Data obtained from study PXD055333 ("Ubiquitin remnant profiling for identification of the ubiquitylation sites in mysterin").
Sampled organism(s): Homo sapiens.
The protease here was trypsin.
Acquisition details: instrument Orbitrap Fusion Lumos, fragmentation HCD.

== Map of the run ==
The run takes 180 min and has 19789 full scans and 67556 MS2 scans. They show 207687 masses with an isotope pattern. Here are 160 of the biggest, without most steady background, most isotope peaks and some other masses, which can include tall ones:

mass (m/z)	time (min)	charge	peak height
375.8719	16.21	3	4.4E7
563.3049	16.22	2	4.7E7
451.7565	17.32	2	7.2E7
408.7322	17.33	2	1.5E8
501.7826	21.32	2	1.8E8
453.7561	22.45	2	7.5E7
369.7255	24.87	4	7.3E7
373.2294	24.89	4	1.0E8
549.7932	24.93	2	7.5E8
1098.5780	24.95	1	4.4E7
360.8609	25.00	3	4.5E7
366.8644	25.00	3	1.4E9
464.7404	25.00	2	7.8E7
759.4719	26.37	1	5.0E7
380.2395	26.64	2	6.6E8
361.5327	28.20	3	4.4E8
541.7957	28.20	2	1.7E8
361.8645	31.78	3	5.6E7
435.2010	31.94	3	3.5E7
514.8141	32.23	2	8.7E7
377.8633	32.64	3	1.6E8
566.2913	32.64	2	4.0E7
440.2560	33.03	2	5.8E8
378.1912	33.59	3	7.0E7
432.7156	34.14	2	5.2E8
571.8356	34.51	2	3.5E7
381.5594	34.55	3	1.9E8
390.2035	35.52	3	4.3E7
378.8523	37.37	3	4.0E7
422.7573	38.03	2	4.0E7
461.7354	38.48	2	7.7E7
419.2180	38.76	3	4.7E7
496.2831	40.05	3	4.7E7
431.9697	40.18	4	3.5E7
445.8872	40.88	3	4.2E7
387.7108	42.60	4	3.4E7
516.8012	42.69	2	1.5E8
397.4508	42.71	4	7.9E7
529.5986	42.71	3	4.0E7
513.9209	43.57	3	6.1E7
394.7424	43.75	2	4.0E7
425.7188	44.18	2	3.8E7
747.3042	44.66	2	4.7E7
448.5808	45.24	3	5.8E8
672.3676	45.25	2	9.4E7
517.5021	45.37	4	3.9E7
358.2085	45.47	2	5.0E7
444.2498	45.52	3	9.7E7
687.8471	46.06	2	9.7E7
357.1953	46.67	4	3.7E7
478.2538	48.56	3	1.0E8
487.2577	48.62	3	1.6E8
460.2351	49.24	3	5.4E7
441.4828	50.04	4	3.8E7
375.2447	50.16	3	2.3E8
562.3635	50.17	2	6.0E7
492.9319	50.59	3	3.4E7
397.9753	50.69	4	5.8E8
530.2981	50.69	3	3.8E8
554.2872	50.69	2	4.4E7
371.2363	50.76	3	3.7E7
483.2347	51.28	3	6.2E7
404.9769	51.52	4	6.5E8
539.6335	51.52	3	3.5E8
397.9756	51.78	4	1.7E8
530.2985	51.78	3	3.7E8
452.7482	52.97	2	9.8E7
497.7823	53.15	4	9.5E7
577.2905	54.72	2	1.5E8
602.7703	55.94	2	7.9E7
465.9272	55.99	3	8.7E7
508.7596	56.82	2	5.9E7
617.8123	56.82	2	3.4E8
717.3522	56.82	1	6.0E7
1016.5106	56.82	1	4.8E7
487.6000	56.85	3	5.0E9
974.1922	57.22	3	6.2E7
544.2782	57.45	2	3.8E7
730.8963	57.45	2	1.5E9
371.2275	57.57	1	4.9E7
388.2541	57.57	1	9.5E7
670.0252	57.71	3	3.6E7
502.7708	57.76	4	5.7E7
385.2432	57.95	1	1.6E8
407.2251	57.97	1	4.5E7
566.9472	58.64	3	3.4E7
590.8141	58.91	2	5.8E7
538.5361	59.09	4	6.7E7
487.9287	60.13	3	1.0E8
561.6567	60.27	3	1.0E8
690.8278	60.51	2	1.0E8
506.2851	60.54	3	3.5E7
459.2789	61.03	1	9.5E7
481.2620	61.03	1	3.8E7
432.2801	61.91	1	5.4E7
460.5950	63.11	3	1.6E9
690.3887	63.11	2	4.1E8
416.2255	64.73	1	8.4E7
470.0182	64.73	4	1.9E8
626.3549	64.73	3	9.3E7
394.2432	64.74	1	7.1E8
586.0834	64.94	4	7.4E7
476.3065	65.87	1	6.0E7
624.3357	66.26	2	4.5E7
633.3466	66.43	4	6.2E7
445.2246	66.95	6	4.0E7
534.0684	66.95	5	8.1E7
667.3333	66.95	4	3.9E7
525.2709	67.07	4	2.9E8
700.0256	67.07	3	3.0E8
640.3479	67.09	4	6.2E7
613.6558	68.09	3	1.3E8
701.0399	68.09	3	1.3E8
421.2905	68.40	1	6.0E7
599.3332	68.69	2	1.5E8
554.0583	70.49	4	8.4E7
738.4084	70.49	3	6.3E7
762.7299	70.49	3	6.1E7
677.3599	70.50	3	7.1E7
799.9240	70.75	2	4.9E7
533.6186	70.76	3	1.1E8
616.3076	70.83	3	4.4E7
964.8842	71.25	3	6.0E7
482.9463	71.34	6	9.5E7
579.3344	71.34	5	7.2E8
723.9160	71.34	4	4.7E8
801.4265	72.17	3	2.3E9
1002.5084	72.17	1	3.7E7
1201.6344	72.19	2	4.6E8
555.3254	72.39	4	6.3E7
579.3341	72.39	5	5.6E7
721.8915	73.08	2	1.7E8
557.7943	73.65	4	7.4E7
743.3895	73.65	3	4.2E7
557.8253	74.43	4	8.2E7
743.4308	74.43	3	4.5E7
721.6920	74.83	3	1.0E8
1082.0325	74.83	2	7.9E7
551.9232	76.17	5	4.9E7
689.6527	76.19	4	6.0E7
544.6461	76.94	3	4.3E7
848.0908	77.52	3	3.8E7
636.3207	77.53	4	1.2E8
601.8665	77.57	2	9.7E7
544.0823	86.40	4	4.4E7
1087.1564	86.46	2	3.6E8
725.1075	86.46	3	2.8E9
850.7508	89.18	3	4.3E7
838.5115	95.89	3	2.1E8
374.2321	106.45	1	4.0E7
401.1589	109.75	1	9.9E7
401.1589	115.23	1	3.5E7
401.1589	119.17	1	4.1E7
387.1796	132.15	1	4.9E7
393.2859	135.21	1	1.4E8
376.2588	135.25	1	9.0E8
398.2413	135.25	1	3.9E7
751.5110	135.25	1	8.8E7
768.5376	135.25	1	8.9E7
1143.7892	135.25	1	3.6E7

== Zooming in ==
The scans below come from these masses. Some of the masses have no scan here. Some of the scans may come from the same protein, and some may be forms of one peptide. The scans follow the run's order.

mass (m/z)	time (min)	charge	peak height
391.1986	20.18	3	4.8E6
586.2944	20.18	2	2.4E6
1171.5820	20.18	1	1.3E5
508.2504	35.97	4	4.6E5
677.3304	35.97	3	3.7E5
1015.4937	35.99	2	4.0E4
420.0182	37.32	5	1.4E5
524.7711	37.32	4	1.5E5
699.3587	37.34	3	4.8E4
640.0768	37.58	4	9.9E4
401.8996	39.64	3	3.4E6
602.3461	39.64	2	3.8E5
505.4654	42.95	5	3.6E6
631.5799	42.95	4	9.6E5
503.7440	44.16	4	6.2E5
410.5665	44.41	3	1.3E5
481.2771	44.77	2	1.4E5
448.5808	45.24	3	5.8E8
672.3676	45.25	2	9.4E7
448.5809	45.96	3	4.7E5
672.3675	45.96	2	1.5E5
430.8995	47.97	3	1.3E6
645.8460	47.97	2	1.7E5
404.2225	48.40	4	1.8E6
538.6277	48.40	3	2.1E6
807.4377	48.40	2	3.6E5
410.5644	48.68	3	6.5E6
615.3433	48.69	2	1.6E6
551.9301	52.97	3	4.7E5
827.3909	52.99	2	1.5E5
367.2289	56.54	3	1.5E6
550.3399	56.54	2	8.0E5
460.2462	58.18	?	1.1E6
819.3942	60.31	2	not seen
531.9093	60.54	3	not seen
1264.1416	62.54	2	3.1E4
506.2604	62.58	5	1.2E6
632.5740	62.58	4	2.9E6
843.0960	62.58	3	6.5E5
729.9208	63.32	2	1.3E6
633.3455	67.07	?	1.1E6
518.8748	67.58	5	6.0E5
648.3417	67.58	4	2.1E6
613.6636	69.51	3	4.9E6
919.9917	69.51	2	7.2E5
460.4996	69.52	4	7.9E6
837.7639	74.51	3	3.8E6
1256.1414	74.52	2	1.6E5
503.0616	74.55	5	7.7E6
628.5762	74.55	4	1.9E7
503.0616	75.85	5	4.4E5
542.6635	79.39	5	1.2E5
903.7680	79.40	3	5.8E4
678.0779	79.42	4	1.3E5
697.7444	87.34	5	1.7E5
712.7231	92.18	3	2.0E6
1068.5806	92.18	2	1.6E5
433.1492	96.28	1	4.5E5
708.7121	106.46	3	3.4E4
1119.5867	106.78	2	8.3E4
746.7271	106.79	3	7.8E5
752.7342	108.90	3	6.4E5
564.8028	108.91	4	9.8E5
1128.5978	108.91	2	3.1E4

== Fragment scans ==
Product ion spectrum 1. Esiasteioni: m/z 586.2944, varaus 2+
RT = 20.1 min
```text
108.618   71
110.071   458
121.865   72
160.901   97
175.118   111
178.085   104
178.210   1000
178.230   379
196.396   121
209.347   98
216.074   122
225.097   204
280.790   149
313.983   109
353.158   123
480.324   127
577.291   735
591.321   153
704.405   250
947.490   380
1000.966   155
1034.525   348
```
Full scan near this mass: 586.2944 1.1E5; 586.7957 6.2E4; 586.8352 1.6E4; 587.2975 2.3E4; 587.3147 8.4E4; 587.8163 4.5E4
Sequence: HSQDLSSK[+114.0429]R 99%
Identified fragments: 110.071: H immonium, 175.118: y1+, 225.097: b2+, 353.158: b3+, 577.291: precursor-H2O++, 591.321: y4+, 704.405: y5+, 947.490: y7+, 1034.525: y8+

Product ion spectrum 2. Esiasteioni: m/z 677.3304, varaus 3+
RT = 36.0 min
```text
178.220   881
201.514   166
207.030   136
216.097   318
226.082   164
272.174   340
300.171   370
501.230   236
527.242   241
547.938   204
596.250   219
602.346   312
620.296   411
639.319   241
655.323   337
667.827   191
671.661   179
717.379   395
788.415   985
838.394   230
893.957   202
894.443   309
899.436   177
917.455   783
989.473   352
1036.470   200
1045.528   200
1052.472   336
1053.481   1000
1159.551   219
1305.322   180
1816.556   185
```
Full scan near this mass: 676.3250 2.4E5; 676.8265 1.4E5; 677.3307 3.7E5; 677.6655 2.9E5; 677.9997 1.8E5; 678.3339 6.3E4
Sequence: NEKEQK[+114.0429]NQEADVQEVK 85%; else NEK[+114.0429]EQKNQEADVQEVK 10%
These differ only in where the modification sits.
Identified fragments for the first candidate: 216.097: a2+, 226.082: b2-H2O+, 501.230: b4+, 602.346: y5+, 639.319: y15+++, 671.661: precursor-NH3+++, 717.379: y6+, 788.415: y7+, 893.957: y14++, 899.436: y8-H2O+, 917.455: y8+, 1045.528: y9+, 1159.551: y10+

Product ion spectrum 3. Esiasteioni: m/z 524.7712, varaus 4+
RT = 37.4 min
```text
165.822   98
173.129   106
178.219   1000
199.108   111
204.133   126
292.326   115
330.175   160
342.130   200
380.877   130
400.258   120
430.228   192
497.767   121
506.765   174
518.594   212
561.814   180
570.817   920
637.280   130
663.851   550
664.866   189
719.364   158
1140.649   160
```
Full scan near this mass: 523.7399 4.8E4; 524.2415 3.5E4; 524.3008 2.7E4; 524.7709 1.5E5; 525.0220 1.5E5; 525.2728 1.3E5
Sequence: VGK[+114.0429]NEQGEPEDLKKPEGK 90%
Identified fragments: 204.133: y2+, 342.130: internal PED, 380.877: y10+++, 400.258: y7++, 430.228: y4+, 561.814: y10-H2O++, 570.817: y10++, 663.851: y12++, 719.364: y13-NH3++

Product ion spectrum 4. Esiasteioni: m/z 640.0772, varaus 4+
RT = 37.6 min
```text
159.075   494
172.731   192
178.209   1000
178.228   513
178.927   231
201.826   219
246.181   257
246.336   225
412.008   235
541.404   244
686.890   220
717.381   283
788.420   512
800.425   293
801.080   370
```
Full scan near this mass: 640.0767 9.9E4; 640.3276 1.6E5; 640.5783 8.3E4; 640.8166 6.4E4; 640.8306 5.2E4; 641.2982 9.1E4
Sequence: SAAAVK[+114.0429]NEKEQKNQEADVQEVK 20%; else SAAAVKNEK[+114.0429]EQKNQEADVQEVK 20%; else SAAAVKNEKEQK[+114.0429]NQEADVQEVK 20%
These differ only in where the modification sits.
Identified fragments for the first candidate: 159.075: b2+, 246.181: y2+, 717.381: y6+, 788.420: y7+, 800.425: y20+++

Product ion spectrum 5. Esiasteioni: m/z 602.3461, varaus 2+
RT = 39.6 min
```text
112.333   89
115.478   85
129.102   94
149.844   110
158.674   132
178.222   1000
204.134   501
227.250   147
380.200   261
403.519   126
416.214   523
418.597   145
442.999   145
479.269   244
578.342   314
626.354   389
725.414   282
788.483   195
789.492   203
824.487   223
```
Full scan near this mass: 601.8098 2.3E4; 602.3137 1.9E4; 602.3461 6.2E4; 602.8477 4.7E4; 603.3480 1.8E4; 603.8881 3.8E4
Sequence: K[+114.0429]HVVPLPDGK 99%
Identified fragments: 129.102: y1-H2O+, 204.134: y2+, 380.200: b2+, 416.214: y4+, 479.269: b3+, 578.342: b4+, 626.354: y6+, 725.414: y7+, 788.483: b6+, 824.487: y8+

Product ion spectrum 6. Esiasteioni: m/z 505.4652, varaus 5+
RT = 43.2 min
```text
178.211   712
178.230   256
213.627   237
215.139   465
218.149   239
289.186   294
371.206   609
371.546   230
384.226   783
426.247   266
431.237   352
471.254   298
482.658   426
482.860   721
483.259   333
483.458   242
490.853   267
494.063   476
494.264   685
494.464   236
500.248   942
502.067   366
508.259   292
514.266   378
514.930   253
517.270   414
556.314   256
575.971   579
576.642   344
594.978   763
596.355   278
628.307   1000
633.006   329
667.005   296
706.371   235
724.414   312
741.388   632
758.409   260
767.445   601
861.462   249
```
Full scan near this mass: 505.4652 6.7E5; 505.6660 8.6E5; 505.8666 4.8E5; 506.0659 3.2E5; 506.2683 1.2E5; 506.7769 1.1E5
Sequence: DRVEQIK[+114.0429]EYHHLHQAVHAAK 99%
Identified fragments: 213.627: y4++, 218.149: y2+, 289.186: y3+, 371.206: b3+, 426.247: y4+, 431.237: y8++, 471.254: y12+++, 483.259: b7-H2O++, 500.248: b4+, 502.067: precursor-NH3^5, 514.266: y13+++, 556.314: y10++, 594.978: y14+++, 596.355: y6+, 628.307: b5+, 667.005: b15+++, 706.371: y12++, 724.414: y7+, 741.388: b6+, 861.462: y8+

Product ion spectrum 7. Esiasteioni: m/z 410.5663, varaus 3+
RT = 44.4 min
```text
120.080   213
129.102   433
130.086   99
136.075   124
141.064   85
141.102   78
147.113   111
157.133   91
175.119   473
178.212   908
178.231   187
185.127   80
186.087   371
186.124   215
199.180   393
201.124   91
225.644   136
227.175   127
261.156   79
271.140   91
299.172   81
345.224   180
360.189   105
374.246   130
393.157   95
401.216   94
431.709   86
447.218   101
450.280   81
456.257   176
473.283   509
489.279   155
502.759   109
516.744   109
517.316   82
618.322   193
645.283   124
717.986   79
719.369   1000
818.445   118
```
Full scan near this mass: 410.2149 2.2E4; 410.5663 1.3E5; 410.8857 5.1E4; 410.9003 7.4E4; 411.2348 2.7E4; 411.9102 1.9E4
Sequence: ILANVTEDAKR 99%
Identified fragments: 175.119: y1+, 199.180: a2+, 227.175: b2+, 299.172: internal LAN, 360.189: y6++, 374.246: y3+, 401.216: y7-NH3++, 489.279: y4+, 618.322: y5+, 719.369: y6+, 818.445: y7+

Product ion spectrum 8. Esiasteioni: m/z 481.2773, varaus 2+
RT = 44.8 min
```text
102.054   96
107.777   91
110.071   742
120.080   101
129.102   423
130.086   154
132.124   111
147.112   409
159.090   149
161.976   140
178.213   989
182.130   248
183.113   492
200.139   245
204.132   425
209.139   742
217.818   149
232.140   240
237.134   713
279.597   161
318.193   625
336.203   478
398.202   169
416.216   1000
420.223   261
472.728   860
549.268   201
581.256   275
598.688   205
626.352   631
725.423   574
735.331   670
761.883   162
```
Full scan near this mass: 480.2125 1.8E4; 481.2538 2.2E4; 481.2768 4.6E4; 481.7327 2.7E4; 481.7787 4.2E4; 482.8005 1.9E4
Compared with scan 5, the neutral mass is about 242.14 Da lighter. Recurring here: that scan's y2+, y4+, y6+ and y7+. Shifted by that mass: scan 5's b3+ to 237.134 (b2+ here), b4+ to 336.203 (b3+ here).
Sequence: HVVPLPDGK 99%
Identified fragments: 110.071: H immonium, 129.102: y1-H2O+, 130.086: y1-NH3+, 147.112: y1+, 204.132: y2+, 209.139: a2+, 237.134: b2+, 318.193: b3-H2O+, 336.203: b3+, 398.202: y4-H2O+, 416.216: y4+, 626.352: y6+, 725.423: y7+

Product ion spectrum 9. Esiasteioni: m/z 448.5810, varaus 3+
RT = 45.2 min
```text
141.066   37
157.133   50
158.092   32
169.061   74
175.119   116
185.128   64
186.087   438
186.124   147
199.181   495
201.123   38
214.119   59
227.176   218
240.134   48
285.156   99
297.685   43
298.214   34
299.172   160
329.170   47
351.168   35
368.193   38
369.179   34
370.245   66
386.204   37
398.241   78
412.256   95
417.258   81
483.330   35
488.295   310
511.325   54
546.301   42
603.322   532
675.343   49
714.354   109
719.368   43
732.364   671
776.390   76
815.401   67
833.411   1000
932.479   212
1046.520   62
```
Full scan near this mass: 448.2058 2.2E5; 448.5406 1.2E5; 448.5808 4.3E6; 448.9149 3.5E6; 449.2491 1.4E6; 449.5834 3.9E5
Compared with scan 7, this peptide measures about 114.04 Da heavier. Shared peaks include scan 7's b2+ and y1+. Shifted by that mass: scan 7's y3+ to 488.295, y4+ to 603.322, y5+ to 732.364, y6+ to 833.411, y7+ to 932.479.
Sequence: ILANVTEDAK[+114.0429]R 99%
Identified fragments: 157.133: internal LA-CO, 158.092: y1-NH3+, 175.119: y1+, 185.128: internal LA, 186.087: internal AN, 186.124: internal NV-CO, 199.181: a2+, 201.123: internal VT, 214.119: internal NV, 227.176: b2+, 285.156: internal ANV, 298.214: b3+, 299.172: internal LAN, 386.204: internal ANVT, 398.241: internal LANV, 412.256: b4+, 417.258: y2+, 483.330: a5+, 488.295: y3+, 511.325: b5+, 603.322: y4+, 714.354: y5-H2O+, 732.364: y5+, 815.401: y6-H2O+, 833.411: y6+, 932.479: y7+, 1046.520: y8+

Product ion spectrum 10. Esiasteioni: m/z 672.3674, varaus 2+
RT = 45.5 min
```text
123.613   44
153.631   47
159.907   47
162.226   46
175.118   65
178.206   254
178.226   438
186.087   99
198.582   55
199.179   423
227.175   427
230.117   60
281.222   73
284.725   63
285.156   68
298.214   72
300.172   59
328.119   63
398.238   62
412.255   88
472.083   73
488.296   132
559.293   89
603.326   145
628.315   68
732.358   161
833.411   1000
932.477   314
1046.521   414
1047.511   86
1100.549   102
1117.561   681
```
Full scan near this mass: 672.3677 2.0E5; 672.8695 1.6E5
Same neutral mass as scan 9, at another charge and at about the same time. Shared peaks include scan 9's b4+, y1+, y3+, y4+, y5+, y6+, y7+ and y8+.
Sequence: ILANVTEDAK[+114.0429]R 99%
Identified fragments: 175.118: y1+, 186.087: internal AN, 199.179: a2+, 227.175: b2+, 285.156: internal ANV, 298.214: b3+, 398.238: internal LANV, 412.255: b4+, 488.296: y3+, 559.293: y9++, 603.326: y4+, 732.358: y5+, 833.411: y6+, 932.477: y7+, 1046.521: y8+, 1100.549: y9-NH3+, 1117.561: y9+

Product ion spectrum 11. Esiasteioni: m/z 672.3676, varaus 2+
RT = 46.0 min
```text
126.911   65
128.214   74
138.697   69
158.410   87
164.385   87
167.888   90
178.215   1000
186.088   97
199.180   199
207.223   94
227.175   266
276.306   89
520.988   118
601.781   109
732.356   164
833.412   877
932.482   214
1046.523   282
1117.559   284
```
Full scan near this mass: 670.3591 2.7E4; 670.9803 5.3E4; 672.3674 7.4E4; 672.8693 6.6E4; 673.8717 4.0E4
The same precursor as scan 10 and at about the same time. Recurring here: that scan's b2+, y5+, y6+, y7+, y8+ and y9+.
Sequence: ILANVTEDAK[+114.0429]R 99%
Identified fragments: 186.088: internal AN, 199.180: a2+, 227.175: b2+, 732.356: y5+, 833.412: y6+, 932.482: y7+, 1046.523: y8+, 1117.559: y9+

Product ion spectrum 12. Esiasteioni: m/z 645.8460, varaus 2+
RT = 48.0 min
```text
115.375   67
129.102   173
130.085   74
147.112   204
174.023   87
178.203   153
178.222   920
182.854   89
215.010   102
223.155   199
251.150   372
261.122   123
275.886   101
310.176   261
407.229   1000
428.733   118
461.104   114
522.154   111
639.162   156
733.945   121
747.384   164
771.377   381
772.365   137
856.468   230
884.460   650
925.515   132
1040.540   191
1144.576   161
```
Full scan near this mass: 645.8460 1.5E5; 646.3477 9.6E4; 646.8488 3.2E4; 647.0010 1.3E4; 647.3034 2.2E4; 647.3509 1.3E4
Sequence: HLDK[+114.0429]YIPYK 99%
Identified fragments: 129.102: y1-H2O+, 130.085: y1-NH3+, 147.112: y1+, 223.155: a2+, 251.150: b2+, 261.122: internal PY, 310.176: y2+, 407.229: y3+, 771.377: b5+, 856.468: a6+, 884.460: b6+, 925.515: y6+, 1040.540: y7+, 1144.576: b8+

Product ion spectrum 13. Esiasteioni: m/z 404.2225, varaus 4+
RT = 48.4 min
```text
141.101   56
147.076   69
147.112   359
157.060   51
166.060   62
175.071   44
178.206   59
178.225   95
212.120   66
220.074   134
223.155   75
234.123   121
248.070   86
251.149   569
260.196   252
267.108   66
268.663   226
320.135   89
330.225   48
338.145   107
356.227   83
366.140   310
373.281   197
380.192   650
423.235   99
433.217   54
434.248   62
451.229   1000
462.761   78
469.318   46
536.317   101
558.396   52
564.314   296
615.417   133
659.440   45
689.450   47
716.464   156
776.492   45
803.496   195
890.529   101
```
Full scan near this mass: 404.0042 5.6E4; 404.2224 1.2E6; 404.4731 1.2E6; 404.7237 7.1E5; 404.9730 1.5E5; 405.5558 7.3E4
Sequence: LHEAIC[+57.0215]SSTK[+114.0429]LLK 99%
Identified fragments: 147.076: internal SS-CO, 147.112: y1+, 157.060: internal SS-H2O, 175.071: internal SS, 220.074: internal C[+57.0215]S-CO, 223.155: a2+, 248.070: internal C[+57.0215]S, 251.149: b2+, 260.196: y2+, 267.108: internal HE, 320.135: internal HEA-H2O, 338.145: internal HEA, 356.227: internal K[+114.0429]L, 373.281: y3+, 380.192: b3+, 423.235: a4+, 433.217: b4-H2O+, 451.229: b4+, 536.317: a5+, 564.314: b5+, 615.417: y4+, 716.464: y5+, 803.496: y6+, 890.529: y7+

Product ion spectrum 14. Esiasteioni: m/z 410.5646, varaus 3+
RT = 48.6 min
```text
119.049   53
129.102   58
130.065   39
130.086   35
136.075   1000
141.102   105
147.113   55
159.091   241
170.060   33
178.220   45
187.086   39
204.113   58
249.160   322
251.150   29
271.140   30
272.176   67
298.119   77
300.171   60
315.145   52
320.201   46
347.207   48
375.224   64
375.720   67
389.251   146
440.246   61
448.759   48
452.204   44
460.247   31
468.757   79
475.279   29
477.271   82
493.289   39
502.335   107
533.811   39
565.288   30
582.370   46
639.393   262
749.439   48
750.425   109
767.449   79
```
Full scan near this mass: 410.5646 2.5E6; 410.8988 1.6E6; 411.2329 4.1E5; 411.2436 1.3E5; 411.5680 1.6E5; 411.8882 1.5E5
Sequence: YLWQHLK[+114.0429]K 99%
Identified fragments: 129.102: y1-H2O+, 130.086: y1-NH3+, 136.075: Y immonium, 147.113: y1+, 159.091: W immonium, 249.160: a2+, 251.150: internal HL, 272.176: internal LW-CO, 300.171: internal LW, 315.145: internal WQ, 320.201: y4++, 375.720: y5-NH3++, 389.251: y2+, 452.204: internal WQH, 468.757: y6-NH3++, 477.271: y6++, 493.289: internal HLK[+114.0429], 502.335: y3+, 533.811: y7++, 565.288: internal LWQH, 639.393: y4+, 750.425: y5-NH3+, 767.449: y5+

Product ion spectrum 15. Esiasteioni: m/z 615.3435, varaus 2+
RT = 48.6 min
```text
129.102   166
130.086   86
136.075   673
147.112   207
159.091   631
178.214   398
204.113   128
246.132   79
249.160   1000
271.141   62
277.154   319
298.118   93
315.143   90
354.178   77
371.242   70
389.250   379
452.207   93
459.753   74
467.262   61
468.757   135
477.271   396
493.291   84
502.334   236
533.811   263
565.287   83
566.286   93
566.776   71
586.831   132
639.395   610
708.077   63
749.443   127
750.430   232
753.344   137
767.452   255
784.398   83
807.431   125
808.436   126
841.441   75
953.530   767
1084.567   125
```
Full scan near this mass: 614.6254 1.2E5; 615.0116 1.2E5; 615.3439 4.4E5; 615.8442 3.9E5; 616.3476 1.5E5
The same neutral mass as scan 14, in a different charge state and at about the same time. Shared peaks include that scan's y1+, y2+, y3+, y4+, y5+, y6++ and y7++.
Sequence: YLWQHLK[+114.0429]K 99%
Identified fragments: 129.102: y1-H2O+, 130.086: y1-NH3+, 136.075: Y immonium, 147.112: y1+, 159.091: W immonium, 249.160: a2+, 277.154: b2+, 315.143: internal WQ, 371.242: y2-H2O+, 389.250: y2+, 452.207: internal WQH, 468.757: y6-NH3++, 477.271: y6++, 493.291: internal HLK[+114.0429], 502.334: y3+, 533.811: y7++, 565.287: internal LWQH, 639.395: y4+, 750.430: y5-NH3+, 767.452: y5+, 841.441: b6+, 953.530: y6+

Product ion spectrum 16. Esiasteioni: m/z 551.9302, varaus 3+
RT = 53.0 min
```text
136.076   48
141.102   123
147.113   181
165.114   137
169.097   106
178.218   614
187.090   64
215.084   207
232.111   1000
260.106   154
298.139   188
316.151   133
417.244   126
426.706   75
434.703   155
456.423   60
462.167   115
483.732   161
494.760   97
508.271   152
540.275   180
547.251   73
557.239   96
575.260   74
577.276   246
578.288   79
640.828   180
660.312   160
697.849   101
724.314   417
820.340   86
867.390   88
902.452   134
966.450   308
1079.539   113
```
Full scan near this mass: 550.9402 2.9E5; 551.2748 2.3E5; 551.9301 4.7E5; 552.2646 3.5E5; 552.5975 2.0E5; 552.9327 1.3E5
Sequence: C[+57.0215]VDSLLK[+114.0429]M[+15.9949]C[+57.0215]GNVK 99%
Identified fragments: 147.113: y1+, 232.111: a2+, 260.106: b2+, 298.139: internal DSL-H2O, 316.151: internal DSL, 417.244: y4+, 462.167: b4+, 483.732: y7++, 508.271: y8-CH4SO++, 540.275: y8++, 557.239: b5-H2O+, 575.260: b5+, 577.276: y5+, 660.312: y6-CH4SO+, 697.849: y11++, 724.314: y6+, 902.452: y7-CH4SO+, 966.450: y7+, 1079.539: y8+

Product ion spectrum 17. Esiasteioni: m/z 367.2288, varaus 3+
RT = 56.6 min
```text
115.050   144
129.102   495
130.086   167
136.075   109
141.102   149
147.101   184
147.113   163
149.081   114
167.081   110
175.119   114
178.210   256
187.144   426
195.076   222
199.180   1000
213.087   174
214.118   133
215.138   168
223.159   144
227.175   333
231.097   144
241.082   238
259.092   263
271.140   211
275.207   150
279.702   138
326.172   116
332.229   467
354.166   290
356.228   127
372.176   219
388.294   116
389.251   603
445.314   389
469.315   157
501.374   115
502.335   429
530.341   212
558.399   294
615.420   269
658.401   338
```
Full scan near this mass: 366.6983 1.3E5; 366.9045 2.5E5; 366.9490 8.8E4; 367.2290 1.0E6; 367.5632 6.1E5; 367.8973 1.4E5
Sequence: EELLLLK[+114.0429]K 99%
Identified fragments: 129.102: y1-H2O+, 130.086: y1-NH3+, 147.113: y1+, 231.097: a2+, 241.082: b2-H2O+, 259.092: b2+, 354.166: b3-H2O+, 372.176: b3+, 389.251: y2+, 469.315: internal LLK[+114.0429], 502.335: y3+, 615.420: y4+

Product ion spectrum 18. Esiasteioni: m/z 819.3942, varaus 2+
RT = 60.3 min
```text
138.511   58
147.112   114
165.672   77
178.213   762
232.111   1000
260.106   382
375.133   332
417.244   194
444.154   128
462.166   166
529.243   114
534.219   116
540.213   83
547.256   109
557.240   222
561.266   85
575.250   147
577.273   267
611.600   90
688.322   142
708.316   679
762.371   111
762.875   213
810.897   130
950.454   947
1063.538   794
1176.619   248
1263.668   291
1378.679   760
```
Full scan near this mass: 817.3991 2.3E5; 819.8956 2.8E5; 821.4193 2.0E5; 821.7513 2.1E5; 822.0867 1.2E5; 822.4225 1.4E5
Against scan 16, this peptide measures about 15.99 Da lighter. The peaks in common include that scan's b2+, b4+, b5+, y1+, y4+ and y5+. Moved by the same mass: scan 16's y6+ to 708.316, y7+ to 950.454, y8+ to 1063.538.
Sequence: C[+57.0215]VDSLLK[+114.0429]MC[+57.0215]GNVK 99%
Identified fragments: 147.112: y1+, 232.111: a2+, 260.106: b2+, 375.133: b3+, 417.244: y4+, 444.154: b4-H2O+, 462.166: b4+, 534.219: internal K[+114.0429]MC[+57.0215], 547.256: a5+, 557.240: b5-H2O+, 575.250: b5+, 577.273: y5+, 708.316: y6+, 950.454: y7+, 1063.538: y8+, 1176.619: y9+, 1378.679: y11+

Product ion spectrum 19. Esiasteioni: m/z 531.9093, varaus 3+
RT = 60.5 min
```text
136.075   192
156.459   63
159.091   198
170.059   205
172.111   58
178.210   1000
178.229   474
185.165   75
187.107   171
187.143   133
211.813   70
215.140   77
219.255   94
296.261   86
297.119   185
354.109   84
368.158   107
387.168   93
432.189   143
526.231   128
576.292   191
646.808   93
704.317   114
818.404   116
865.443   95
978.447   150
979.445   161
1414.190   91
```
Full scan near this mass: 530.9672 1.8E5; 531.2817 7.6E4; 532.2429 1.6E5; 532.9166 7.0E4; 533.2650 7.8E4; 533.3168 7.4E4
Sequence: WDSNIC[+57.0215]ELHYTR 90%
Identified fragments: 136.075: Y immonium, 159.091: W immonium, 526.231: precursor-NH3+++, 576.292: y4+, 646.808: y10++, 704.317: y11++, 818.404: y6+, 978.447: y7+, 979.445: y7+ iso1

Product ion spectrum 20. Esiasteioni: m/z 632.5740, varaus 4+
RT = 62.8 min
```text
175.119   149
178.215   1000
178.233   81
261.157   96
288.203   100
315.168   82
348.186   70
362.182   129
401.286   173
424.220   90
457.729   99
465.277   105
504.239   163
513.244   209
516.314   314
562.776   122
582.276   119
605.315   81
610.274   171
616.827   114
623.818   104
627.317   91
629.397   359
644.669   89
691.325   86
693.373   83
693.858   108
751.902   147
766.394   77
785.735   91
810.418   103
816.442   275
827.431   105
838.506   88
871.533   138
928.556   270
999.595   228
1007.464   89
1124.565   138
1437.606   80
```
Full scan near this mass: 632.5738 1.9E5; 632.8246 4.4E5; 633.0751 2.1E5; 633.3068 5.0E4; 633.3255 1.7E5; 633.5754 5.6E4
Sequence: ATHYHLSSQVQEM[+15.9949]AGK[+114.0429]IDLLR 99%
Identified fragments: 175.119: y1+, 288.203: y2+, 315.168: internal SQV, 362.182: b6++, 401.286: y3+, 504.239: b9-H2O++, 513.244: b9++, 516.314: y4+, 562.776: b10++, 582.276: a5+, 610.274: b5+, 629.397: y5+, 691.325: b12++, 693.858: y11-NH3++, 751.902: y12++, 785.735: y19+++, 871.533: y6+, 928.556: y7+, 999.595: y8+, 1007.464: b9-H2O+

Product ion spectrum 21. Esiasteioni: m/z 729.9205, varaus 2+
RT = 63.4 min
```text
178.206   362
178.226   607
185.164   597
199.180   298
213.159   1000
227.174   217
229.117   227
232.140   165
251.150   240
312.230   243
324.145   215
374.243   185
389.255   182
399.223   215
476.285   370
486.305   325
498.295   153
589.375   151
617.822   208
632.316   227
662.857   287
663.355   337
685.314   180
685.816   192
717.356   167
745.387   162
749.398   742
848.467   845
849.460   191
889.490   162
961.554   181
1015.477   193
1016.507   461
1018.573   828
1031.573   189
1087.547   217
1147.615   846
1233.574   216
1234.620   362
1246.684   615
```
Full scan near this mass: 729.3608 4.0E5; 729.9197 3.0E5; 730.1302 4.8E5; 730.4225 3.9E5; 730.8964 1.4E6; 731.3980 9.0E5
Sequence: VLVEGIVC[+57.0215]ISK[+114.0429]K 80%; else VLVEGIVC[+57.0215]ISKK[+114.0429] 15%
These differ only in where the modification sits.
Identified fragments for the first candidate: 185.164: a2+, 213.159: b2+, 312.230: b3+, 389.255: y2+, 399.223: internal LVEG, 476.285: y3+, 498.295: b5+, 589.375: y4+, 749.398: y5+, 848.467: y6+, 961.554: y7+, 1018.573: y8+, 1147.615: y9+, 1246.684: y10+

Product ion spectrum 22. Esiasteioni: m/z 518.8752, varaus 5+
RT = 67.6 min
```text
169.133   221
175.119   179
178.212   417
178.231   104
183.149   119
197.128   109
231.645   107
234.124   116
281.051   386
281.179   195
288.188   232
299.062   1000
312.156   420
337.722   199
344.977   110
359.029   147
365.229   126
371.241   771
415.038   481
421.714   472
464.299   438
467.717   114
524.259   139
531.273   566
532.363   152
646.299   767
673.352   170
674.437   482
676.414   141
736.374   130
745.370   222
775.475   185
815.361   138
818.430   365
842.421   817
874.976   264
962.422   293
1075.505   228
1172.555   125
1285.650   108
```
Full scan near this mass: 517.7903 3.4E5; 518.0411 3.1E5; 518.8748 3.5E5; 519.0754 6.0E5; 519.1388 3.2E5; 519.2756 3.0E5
Sequence: KHVVPLPDGK[+114.0429]STDFLPVDC[+57.0215]PVR 99%
Identified fragments: 169.133: internal VP-CO, 175.119: y1+, 197.128: internal VP, 281.179: b5++, 312.156: internal PVD, 337.722: b6++, 365.229: b3+, 371.241: y3+, 421.714: y7++, 464.299: b4+, 531.273: y4+, 646.299: y5+, 674.437: b6+, 745.370: y6+, 818.430: b14++, 842.421: y7+, 874.976: b15++

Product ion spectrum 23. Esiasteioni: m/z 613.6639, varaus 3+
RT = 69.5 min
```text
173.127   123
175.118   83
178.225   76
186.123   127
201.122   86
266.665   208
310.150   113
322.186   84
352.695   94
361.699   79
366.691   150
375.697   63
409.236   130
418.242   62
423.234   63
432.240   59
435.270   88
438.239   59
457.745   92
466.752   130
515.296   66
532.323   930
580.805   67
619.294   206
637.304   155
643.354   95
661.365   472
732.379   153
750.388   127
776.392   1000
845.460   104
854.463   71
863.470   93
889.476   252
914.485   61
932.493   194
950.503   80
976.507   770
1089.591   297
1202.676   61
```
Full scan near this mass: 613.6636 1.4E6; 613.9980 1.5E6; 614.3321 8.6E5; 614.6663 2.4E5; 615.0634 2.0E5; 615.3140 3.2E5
Sequence: EK[+114.0429]QHLLSIDEPLFR 99%
Identified fragments: 173.127: internal LS-CO, 175.118: y1+, 201.122: internal LS, 266.665: y4++, 310.150: b4-H2O++, 322.186: y2+, 366.691: b5-H2O++, 375.697: b5++, 418.242: y3-NH3+, 423.234: b6-H2O++, 432.240: b6++, 435.270: y3+, 466.752: b7-H2O++, 515.296: y4-NH3+, 532.323: y4+, 580.805: b9-H2O++, 619.294: b4-H2O+, 637.304: b4+, 643.354: y5-H2O+, 661.365: y5+, 732.379: b5-H2O+, 750.388: b5+, 776.392: y6+, 845.460: b6-H2O+, 863.470: b6+, 889.476: y7+, 932.493: b7-H2O+, 950.503: b7+, 976.507: y8+, 1089.591: y9+, 1202.676: y10+

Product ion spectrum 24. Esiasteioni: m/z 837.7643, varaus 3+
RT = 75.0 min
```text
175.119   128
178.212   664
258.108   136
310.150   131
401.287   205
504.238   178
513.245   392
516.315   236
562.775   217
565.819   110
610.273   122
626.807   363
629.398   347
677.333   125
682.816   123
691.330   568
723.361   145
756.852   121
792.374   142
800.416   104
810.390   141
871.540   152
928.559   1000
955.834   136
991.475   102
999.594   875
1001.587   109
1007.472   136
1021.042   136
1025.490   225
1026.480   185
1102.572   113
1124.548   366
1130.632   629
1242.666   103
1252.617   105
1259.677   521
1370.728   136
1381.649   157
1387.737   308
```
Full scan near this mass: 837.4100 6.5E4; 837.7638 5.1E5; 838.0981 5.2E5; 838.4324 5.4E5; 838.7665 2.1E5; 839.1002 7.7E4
Relative to scan 20, the neutral mass is about 16.00 Da lighter. The peaks in common include scan 20's b12++, y1+, y3+, y4+, y5+, y6+, y7+ and y8+.
Sequence: ATHYHLSSQVQEMAGK[+114.0429]IDLLR 99%
Identified fragments: 175.119: y1+, 258.108: internal QE, 310.150: b3+, 401.287: y3+, 504.238: b9-H2O++, 513.245: b9++, 516.315: y4+, 562.775: b10++, 565.819: y9++, 610.273: b5+, 626.807: b11++, 629.398: y5+, 682.816: b12-NH3++, 691.330: b12++, 723.361: b6+, 756.852: b13++, 792.374: b14++, 810.390: b7+, 871.540: y6+, 928.559: y7+, 999.594: y8+, 1007.472: b9-H2O+, 1025.490: b9+, 1124.548: b10+, 1130.632: y9+, 1252.617: b11+, 1259.677: y10+, 1381.649: b12+, 1387.737: y11+

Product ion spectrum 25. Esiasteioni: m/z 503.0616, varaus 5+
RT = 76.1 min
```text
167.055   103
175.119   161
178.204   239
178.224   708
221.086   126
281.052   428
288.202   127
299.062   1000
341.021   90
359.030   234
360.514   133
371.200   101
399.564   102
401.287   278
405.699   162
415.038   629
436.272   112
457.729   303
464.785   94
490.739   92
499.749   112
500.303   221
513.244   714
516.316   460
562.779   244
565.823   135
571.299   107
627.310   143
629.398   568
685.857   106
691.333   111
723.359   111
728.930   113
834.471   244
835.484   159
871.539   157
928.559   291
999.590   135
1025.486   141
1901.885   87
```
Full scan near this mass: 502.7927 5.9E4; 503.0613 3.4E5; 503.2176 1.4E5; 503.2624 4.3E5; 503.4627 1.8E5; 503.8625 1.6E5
The same neutral mass as scan 24, in a different charge state. The peaks in common include scan 24's y1+, y3+, y4+, y5+, y6+, y7+, y8+ and y9++.
Sequence: ATHYHLSSQVQEMAGK[+114.0429]IDLLR 99%
Identified fragments: 175.119: y1+, 288.202: y2+, 401.287: y3+, 405.699: b7++, 436.272: y6++, 464.785: y7++, 500.303: y8++, 513.244: b9++, 516.316: y4+, 562.779: b10++, 565.823: y9++, 629.398: y5+, 685.857: y11-NH3++, 691.333: b12++, 723.359: b6+, 871.539: y6+, 928.559: y7+, 999.590: y8+, 1025.486: b9+

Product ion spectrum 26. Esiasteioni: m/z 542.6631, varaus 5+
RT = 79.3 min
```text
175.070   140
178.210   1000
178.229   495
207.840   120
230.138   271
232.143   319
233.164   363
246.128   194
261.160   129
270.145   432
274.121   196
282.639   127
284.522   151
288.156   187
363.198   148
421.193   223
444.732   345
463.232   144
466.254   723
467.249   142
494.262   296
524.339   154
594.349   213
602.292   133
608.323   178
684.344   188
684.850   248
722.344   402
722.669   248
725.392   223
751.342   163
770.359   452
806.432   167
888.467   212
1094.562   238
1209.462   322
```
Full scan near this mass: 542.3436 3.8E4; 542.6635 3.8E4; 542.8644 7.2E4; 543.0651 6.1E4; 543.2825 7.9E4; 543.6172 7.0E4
Sequence: SSLLGSGDWHQYYDIVYMKPHGR 99%
Identified fragments: 175.070: b2+, 232.143: y2+, 270.145: b3-H2O+, 288.156: b3+, 363.198: y6++, 444.732: y7++, 466.254: y4+, 494.262: y8++, 594.349: y5+, 608.323: y10++, 722.344: y17+++, 725.392: y6+, 751.342: y18+++, 770.359: y19+++, 888.467: y7+

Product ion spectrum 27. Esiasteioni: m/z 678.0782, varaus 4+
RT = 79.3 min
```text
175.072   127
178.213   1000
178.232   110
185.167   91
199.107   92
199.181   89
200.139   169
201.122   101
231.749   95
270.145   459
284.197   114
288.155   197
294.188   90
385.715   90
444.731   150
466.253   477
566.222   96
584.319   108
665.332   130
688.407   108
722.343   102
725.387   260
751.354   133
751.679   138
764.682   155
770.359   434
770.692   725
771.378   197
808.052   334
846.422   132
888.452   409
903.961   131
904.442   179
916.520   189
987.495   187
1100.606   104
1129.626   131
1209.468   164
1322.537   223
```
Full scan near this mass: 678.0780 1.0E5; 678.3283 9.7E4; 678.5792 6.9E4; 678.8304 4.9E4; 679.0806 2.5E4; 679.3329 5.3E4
Same neutral mass as scan 26, at another charge and at about the same time. Recurring here: that scan's b3+, y4+, y6+, y7+, y7++, y17+++, y18+++ and y19+++.
Sequence: SSLLGSGDWHQYYDIVYMKPHGR 90%
Identified fragments: 175.072: b2+, 201.122: internal SL, 270.145: b3-H2O+, 284.197: internal LLG, 288.155: b3+, 444.731: y7++, 466.253: y4+, 722.343: y17+++, 725.387: y6+, 751.354: y18+++, 770.359: y19+++, 770.692: y19+++ iso1, 771.378: y12++, 808.052: y20+++, 888.452: y7+, 1100.606: y9+

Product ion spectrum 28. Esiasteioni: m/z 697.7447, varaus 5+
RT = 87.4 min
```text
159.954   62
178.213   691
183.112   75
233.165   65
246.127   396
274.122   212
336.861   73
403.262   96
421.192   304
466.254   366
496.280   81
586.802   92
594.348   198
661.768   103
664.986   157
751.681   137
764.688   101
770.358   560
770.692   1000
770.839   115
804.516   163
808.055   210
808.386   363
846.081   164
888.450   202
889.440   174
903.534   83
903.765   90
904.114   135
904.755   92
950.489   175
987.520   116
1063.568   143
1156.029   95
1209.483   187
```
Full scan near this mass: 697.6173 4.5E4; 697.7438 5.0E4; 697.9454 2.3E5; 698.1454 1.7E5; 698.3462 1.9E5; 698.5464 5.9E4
Against scan 27, this peptide measures about 775.40 Da heavier. Shared peaks include scan 27's y4+, y7+, y19+++ and y20+++. Shifted by that mass: that scan's b2+ to 950.489 (b7+ here), b3+ to 1063.568 (b8+ here).
Sequence: C[+57.0215]LFIK[+114.0429]SSLLGSGDWHQYYDIVYMKPHGR 90%
Identified fragments: 246.127: a2+, 274.122: b2+, 421.192: b3+, 466.254: y4+, 594.348: y5+, 664.986: y15+++, 770.358: y19+++, 770.692: y19+++ iso1, 808.055: y20+++, 808.386: y20+++ iso1, 888.450: y7+, 903.765: y23+++, 950.489: b7+, 987.520: y8+, 1063.568: b8+

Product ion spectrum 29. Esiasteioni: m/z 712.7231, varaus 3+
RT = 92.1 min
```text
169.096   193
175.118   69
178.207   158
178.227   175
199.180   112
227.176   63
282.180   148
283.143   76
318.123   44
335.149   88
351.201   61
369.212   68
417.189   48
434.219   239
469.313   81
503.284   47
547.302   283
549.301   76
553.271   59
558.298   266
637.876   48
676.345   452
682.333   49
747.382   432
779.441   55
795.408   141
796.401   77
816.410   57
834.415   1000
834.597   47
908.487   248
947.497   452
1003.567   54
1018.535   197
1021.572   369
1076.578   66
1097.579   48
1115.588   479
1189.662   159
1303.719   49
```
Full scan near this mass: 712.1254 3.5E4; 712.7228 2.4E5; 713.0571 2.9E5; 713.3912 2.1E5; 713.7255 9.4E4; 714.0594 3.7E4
Sequence: LLK[+114.0429]FYELPALSAEIVC[+57.0215]R 99%
Identified fragments: 169.096: internal PA, 175.118: y1+, 199.180: a2+, 227.176: b2+, 282.180: internal LPA, 318.123: y2-NH3+, 335.149: y2+, 369.212: internal PALS, 417.189: y3-NH3+, 434.219: y3+, 469.313: b3+, 547.302: y4+, 558.298: y10++, 676.345: y5+, 747.382: y6+, 779.441: b5+, 816.410: y7-H2O+, 834.415: y7+, 908.487: b6+, 947.497: y8+, 1003.567: b7-H2O+, 1018.535: y9+, 1021.572: b7+, 1097.579: y10-H2O+, 1115.588: y10+, 1189.662: b9+

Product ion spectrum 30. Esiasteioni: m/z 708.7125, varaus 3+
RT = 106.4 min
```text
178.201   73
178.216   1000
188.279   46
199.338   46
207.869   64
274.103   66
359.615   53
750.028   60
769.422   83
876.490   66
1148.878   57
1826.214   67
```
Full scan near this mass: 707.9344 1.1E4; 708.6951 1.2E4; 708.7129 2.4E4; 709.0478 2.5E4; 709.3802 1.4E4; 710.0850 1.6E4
Sequence: SGEVTLAEIDVIFKDFVNK 60%
Identified fragments: 274.103: b3+, 769.422: y13++, 876.490: y15++

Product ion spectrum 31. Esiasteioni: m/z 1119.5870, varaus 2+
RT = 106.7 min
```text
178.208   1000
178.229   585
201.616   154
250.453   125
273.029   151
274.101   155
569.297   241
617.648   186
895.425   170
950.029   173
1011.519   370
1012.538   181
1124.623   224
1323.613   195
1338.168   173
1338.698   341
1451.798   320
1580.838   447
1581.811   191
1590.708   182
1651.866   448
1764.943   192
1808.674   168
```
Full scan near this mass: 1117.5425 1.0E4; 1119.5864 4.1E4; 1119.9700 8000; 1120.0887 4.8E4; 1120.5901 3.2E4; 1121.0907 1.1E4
Sequence: SGEVTLAEIDVIFK[+114.0429]DFVNK 85%; else SGEVTLAEIDVIFKDFVNK[+114.0429] 5%
These differ only in where the modification sits.
Identified fragments for the first candidate: 274.101: b3+, 569.297: b6-H2O+, 1011.519: y7+, 1124.623: y8+, 1338.698: y10+, 1451.798: y11+, 1580.838: y12+, 1651.866: y13+, 1764.943: y14+

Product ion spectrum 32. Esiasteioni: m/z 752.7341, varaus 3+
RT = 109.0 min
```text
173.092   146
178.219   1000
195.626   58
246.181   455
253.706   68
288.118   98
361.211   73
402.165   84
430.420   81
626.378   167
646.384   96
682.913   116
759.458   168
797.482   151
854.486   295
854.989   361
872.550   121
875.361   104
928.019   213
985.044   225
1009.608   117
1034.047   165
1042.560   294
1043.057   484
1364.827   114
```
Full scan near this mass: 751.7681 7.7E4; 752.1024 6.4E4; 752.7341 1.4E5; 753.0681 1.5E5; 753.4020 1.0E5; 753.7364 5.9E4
Sequence: TADNFN[+0.9840]DILK[+114.0429]HLLTLADVK 90%
Identified fragments: 173.092: b2+, 246.181: y2+, 288.118: b3+, 361.211: y3+, 402.165: b4+, 626.378: y10++, 646.384: y6+, 682.913: y11++, 759.458: y7+, 854.486: y14++, 854.989: y14++ iso1, 872.550: y8+, 928.019: y15++, 985.044: y16++, 1009.608: y9+, 1034.047: y17-NH3++, 1042.560: y17++, 1043.057: y17++ iso1, 1364.827: y11+

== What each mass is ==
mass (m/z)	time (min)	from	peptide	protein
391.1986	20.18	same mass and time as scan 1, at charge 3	HSQDLSSK[+114.0429]R	RNF213
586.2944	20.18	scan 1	HSQDLSSK[+114.0429]R	RNF213
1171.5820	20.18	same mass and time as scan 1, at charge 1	HSQDLSSK[+114.0429]R	RNF213
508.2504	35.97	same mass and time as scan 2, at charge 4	NEKEQK[+114.0429]NQEADVQEVK (site uncertain)	RNF213
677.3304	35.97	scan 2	NEKEQK[+114.0429]NQEADVQEVK (site uncertain)	RNF213
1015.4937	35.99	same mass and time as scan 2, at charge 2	NEKEQK[+114.0429]NQEADVQEVK (site uncertain)	RNF213
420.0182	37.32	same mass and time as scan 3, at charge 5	VGK[+114.0429]NEQGEPEDLKKPEGK	RNF213
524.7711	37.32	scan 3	VGK[+114.0429]NEQGEPEDLKKPEGK	RNF213
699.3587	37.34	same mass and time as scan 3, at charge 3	VGK[+114.0429]NEQGEPEDLKKPEGK	RNF213
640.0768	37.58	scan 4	SAAAVK[+114.0429]NEKEQKNQEADVQEVK (only a guess)	RNF213, if the peptide is right
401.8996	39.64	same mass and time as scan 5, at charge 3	K[+114.0429]HVVPLPDGK	RNF213
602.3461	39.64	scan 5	K[+114.0429]HVVPLPDGK	RNF213
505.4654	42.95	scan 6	DRVEQIK[+114.0429]EYHHLHQAVHAAK	RNF213
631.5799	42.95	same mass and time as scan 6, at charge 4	DRVEQIK[+114.0429]EYHHLHQAVHAAK	RNF213
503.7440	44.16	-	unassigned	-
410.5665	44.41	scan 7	ILANVTEDAKR	RNF213
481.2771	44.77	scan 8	HVVPLPDGK	RNF213
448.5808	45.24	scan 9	ILANVTEDAK[+114.0429]R	RNF213
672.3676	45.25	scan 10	ILANVTEDAK[+114.0429]R	RNF213
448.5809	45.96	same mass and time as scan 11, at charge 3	ILANVTEDAK[+114.0429]R	RNF213
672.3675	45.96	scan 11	ILANVTEDAK[+114.0429]R	RNF213
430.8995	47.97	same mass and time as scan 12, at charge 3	HLDK[+114.0429]YIPYK	RNF213
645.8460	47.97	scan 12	HLDK[+114.0429]YIPYK	RNF213
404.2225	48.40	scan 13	LHEAIC[+57.0215]SSTK[+114.0429]LLK	RNF213
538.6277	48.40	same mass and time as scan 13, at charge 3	LHEAIC[+57.0215]SSTK[+114.0429]LLK	RNF213
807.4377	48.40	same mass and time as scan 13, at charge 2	LHEAIC[+57.0215]SSTK[+114.0429]LLK	RNF213
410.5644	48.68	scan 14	YLWQHLK[+114.0429]K	RNF213
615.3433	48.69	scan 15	YLWQHLK[+114.0429]K	RNF213
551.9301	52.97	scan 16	C[+57.0215]VDSLLK[+114.0429]M[+15.9949]C[+57.0215]GNVK	RNF213
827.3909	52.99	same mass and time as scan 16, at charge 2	C[+57.0215]VDSLLK[+114.0429]M[+15.9949]C[+57.0215]GNVK	RNF213
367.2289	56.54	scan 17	EELLLLK[+114.0429]K	RNF213
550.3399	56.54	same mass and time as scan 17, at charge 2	EELLLLK[+114.0429]K	RNF213
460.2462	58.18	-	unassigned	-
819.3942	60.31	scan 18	C[+57.0215]VDSLLK[+114.0429]MC[+57.0215]GNVK	RNF213
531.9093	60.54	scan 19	WDSNIC[+57.0215]ELHYTR	RNF213
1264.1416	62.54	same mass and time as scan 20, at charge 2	ATHYHLSSQVQEM[+15.9949]AGK[+114.0429]IDLLR	RNF213
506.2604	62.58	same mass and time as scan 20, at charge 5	ATHYHLSSQVQEM[+15.9949]AGK[+114.0429]IDLLR	RNF213
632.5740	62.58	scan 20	ATHYHLSSQVQEM[+15.9949]AGK[+114.0429]IDLLR	RNF213
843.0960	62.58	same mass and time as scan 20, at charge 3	ATHYHLSSQVQEM[+15.9949]AGK[+114.0429]IDLLR	RNF213
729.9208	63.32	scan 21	VLVEGIVC[+57.0215]ISK[+114.0429]K (site uncertain)	RNF213
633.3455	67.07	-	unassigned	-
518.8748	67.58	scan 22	KHVVPLPDGK[+114.0429]STDFLPVDC[+57.0215]PVR	RNF213
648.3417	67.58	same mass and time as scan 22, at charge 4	KHVVPLPDGK[+114.0429]STDFLPVDC[+57.0215]PVR	RNF213
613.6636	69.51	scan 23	EK[+114.0429]QHLLSIDEPLFR	RNF213
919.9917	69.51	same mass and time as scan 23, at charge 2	EK[+114.0429]QHLLSIDEPLFR	RNF213
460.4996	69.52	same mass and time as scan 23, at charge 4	EK[+114.0429]QHLLSIDEPLFR	RNF213
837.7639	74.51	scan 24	ATHYHLSSQVQEMAGK[+114.0429]IDLLR	RNF213
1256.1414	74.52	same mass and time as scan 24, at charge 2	ATHYHLSSQVQEMAGK[+114.0429]IDLLR	RNF213
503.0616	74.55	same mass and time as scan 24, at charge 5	ATHYHLSSQVQEMAGK[+114.0429]IDLLR	RNF213
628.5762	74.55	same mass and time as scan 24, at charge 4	ATHYHLSSQVQEMAGK[+114.0429]IDLLR	RNF213
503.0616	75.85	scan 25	ATHYHLSSQVQEMAGK[+114.0429]IDLLR	RNF213
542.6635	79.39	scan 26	SSLLGSGDWHQYYDIVYMKPHGR	RNF213
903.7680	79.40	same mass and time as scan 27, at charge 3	SSLLGSGDWHQYYDIVYMKPHGR	RNF213
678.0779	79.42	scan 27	SSLLGSGDWHQYYDIVYMKPHGR	RNF213
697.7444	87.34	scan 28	C[+57.0215]LFIK[+114.0429]SSLLGSGDWHQYYDIVYMKPHGR	RNF213
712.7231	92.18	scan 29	LLK[+114.0429]FYELPALSAEIVC[+57.0215]R	RNF213
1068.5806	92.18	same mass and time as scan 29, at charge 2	LLK[+114.0429]FYELPALSAEIVC[+57.0215]R	RNF213
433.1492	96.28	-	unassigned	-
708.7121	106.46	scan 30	SGEVTLAEIDVIFKDFVNK (uncertain)	RNF213, if the peptide is right
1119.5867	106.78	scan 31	SGEVTLAEIDVIFK[+114.0429]DFVNK (site uncertain)	RNF213
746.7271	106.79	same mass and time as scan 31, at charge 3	SGEVTLAEIDVIFK[+114.0429]DFVNK (site uncertain)	RNF213
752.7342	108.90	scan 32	TADNFN[+0.9840]DILK[+114.0429]HLLTLADVK	RNF213
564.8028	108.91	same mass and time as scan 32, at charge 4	TADNFN[+0.9840]DILK[+114.0429]HLLTLADVK	RNF213
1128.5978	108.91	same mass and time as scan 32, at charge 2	TADNFN[+0.9840]DILK[+114.0429]HLLTLADVK	RNF213

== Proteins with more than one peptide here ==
- Scans 1, 2, 3, 5, 6, 7, 8, 9, 10, 11, 12, 13, 14, 15, 16, 17, 18, 19, 20, 21, 22, 23, 24, 25, 26, 27, 28, 29, 31 and 32: 22 peptides of E3 ubiquitin-protein ligase RNF213 (RNF213, Q63HN8). These scans cover residues 328-345, 354-369, 413-424, 431-451, 479-506, 589-617, 746-759, 851-877, 1040-1058, 1070-1080, 1145-1152, 1156-1168, 1182-1190, 1208-1228, 1295-1313 and 1338-1357 of its 5207 residues. Scans 4 and 30 may belong here too.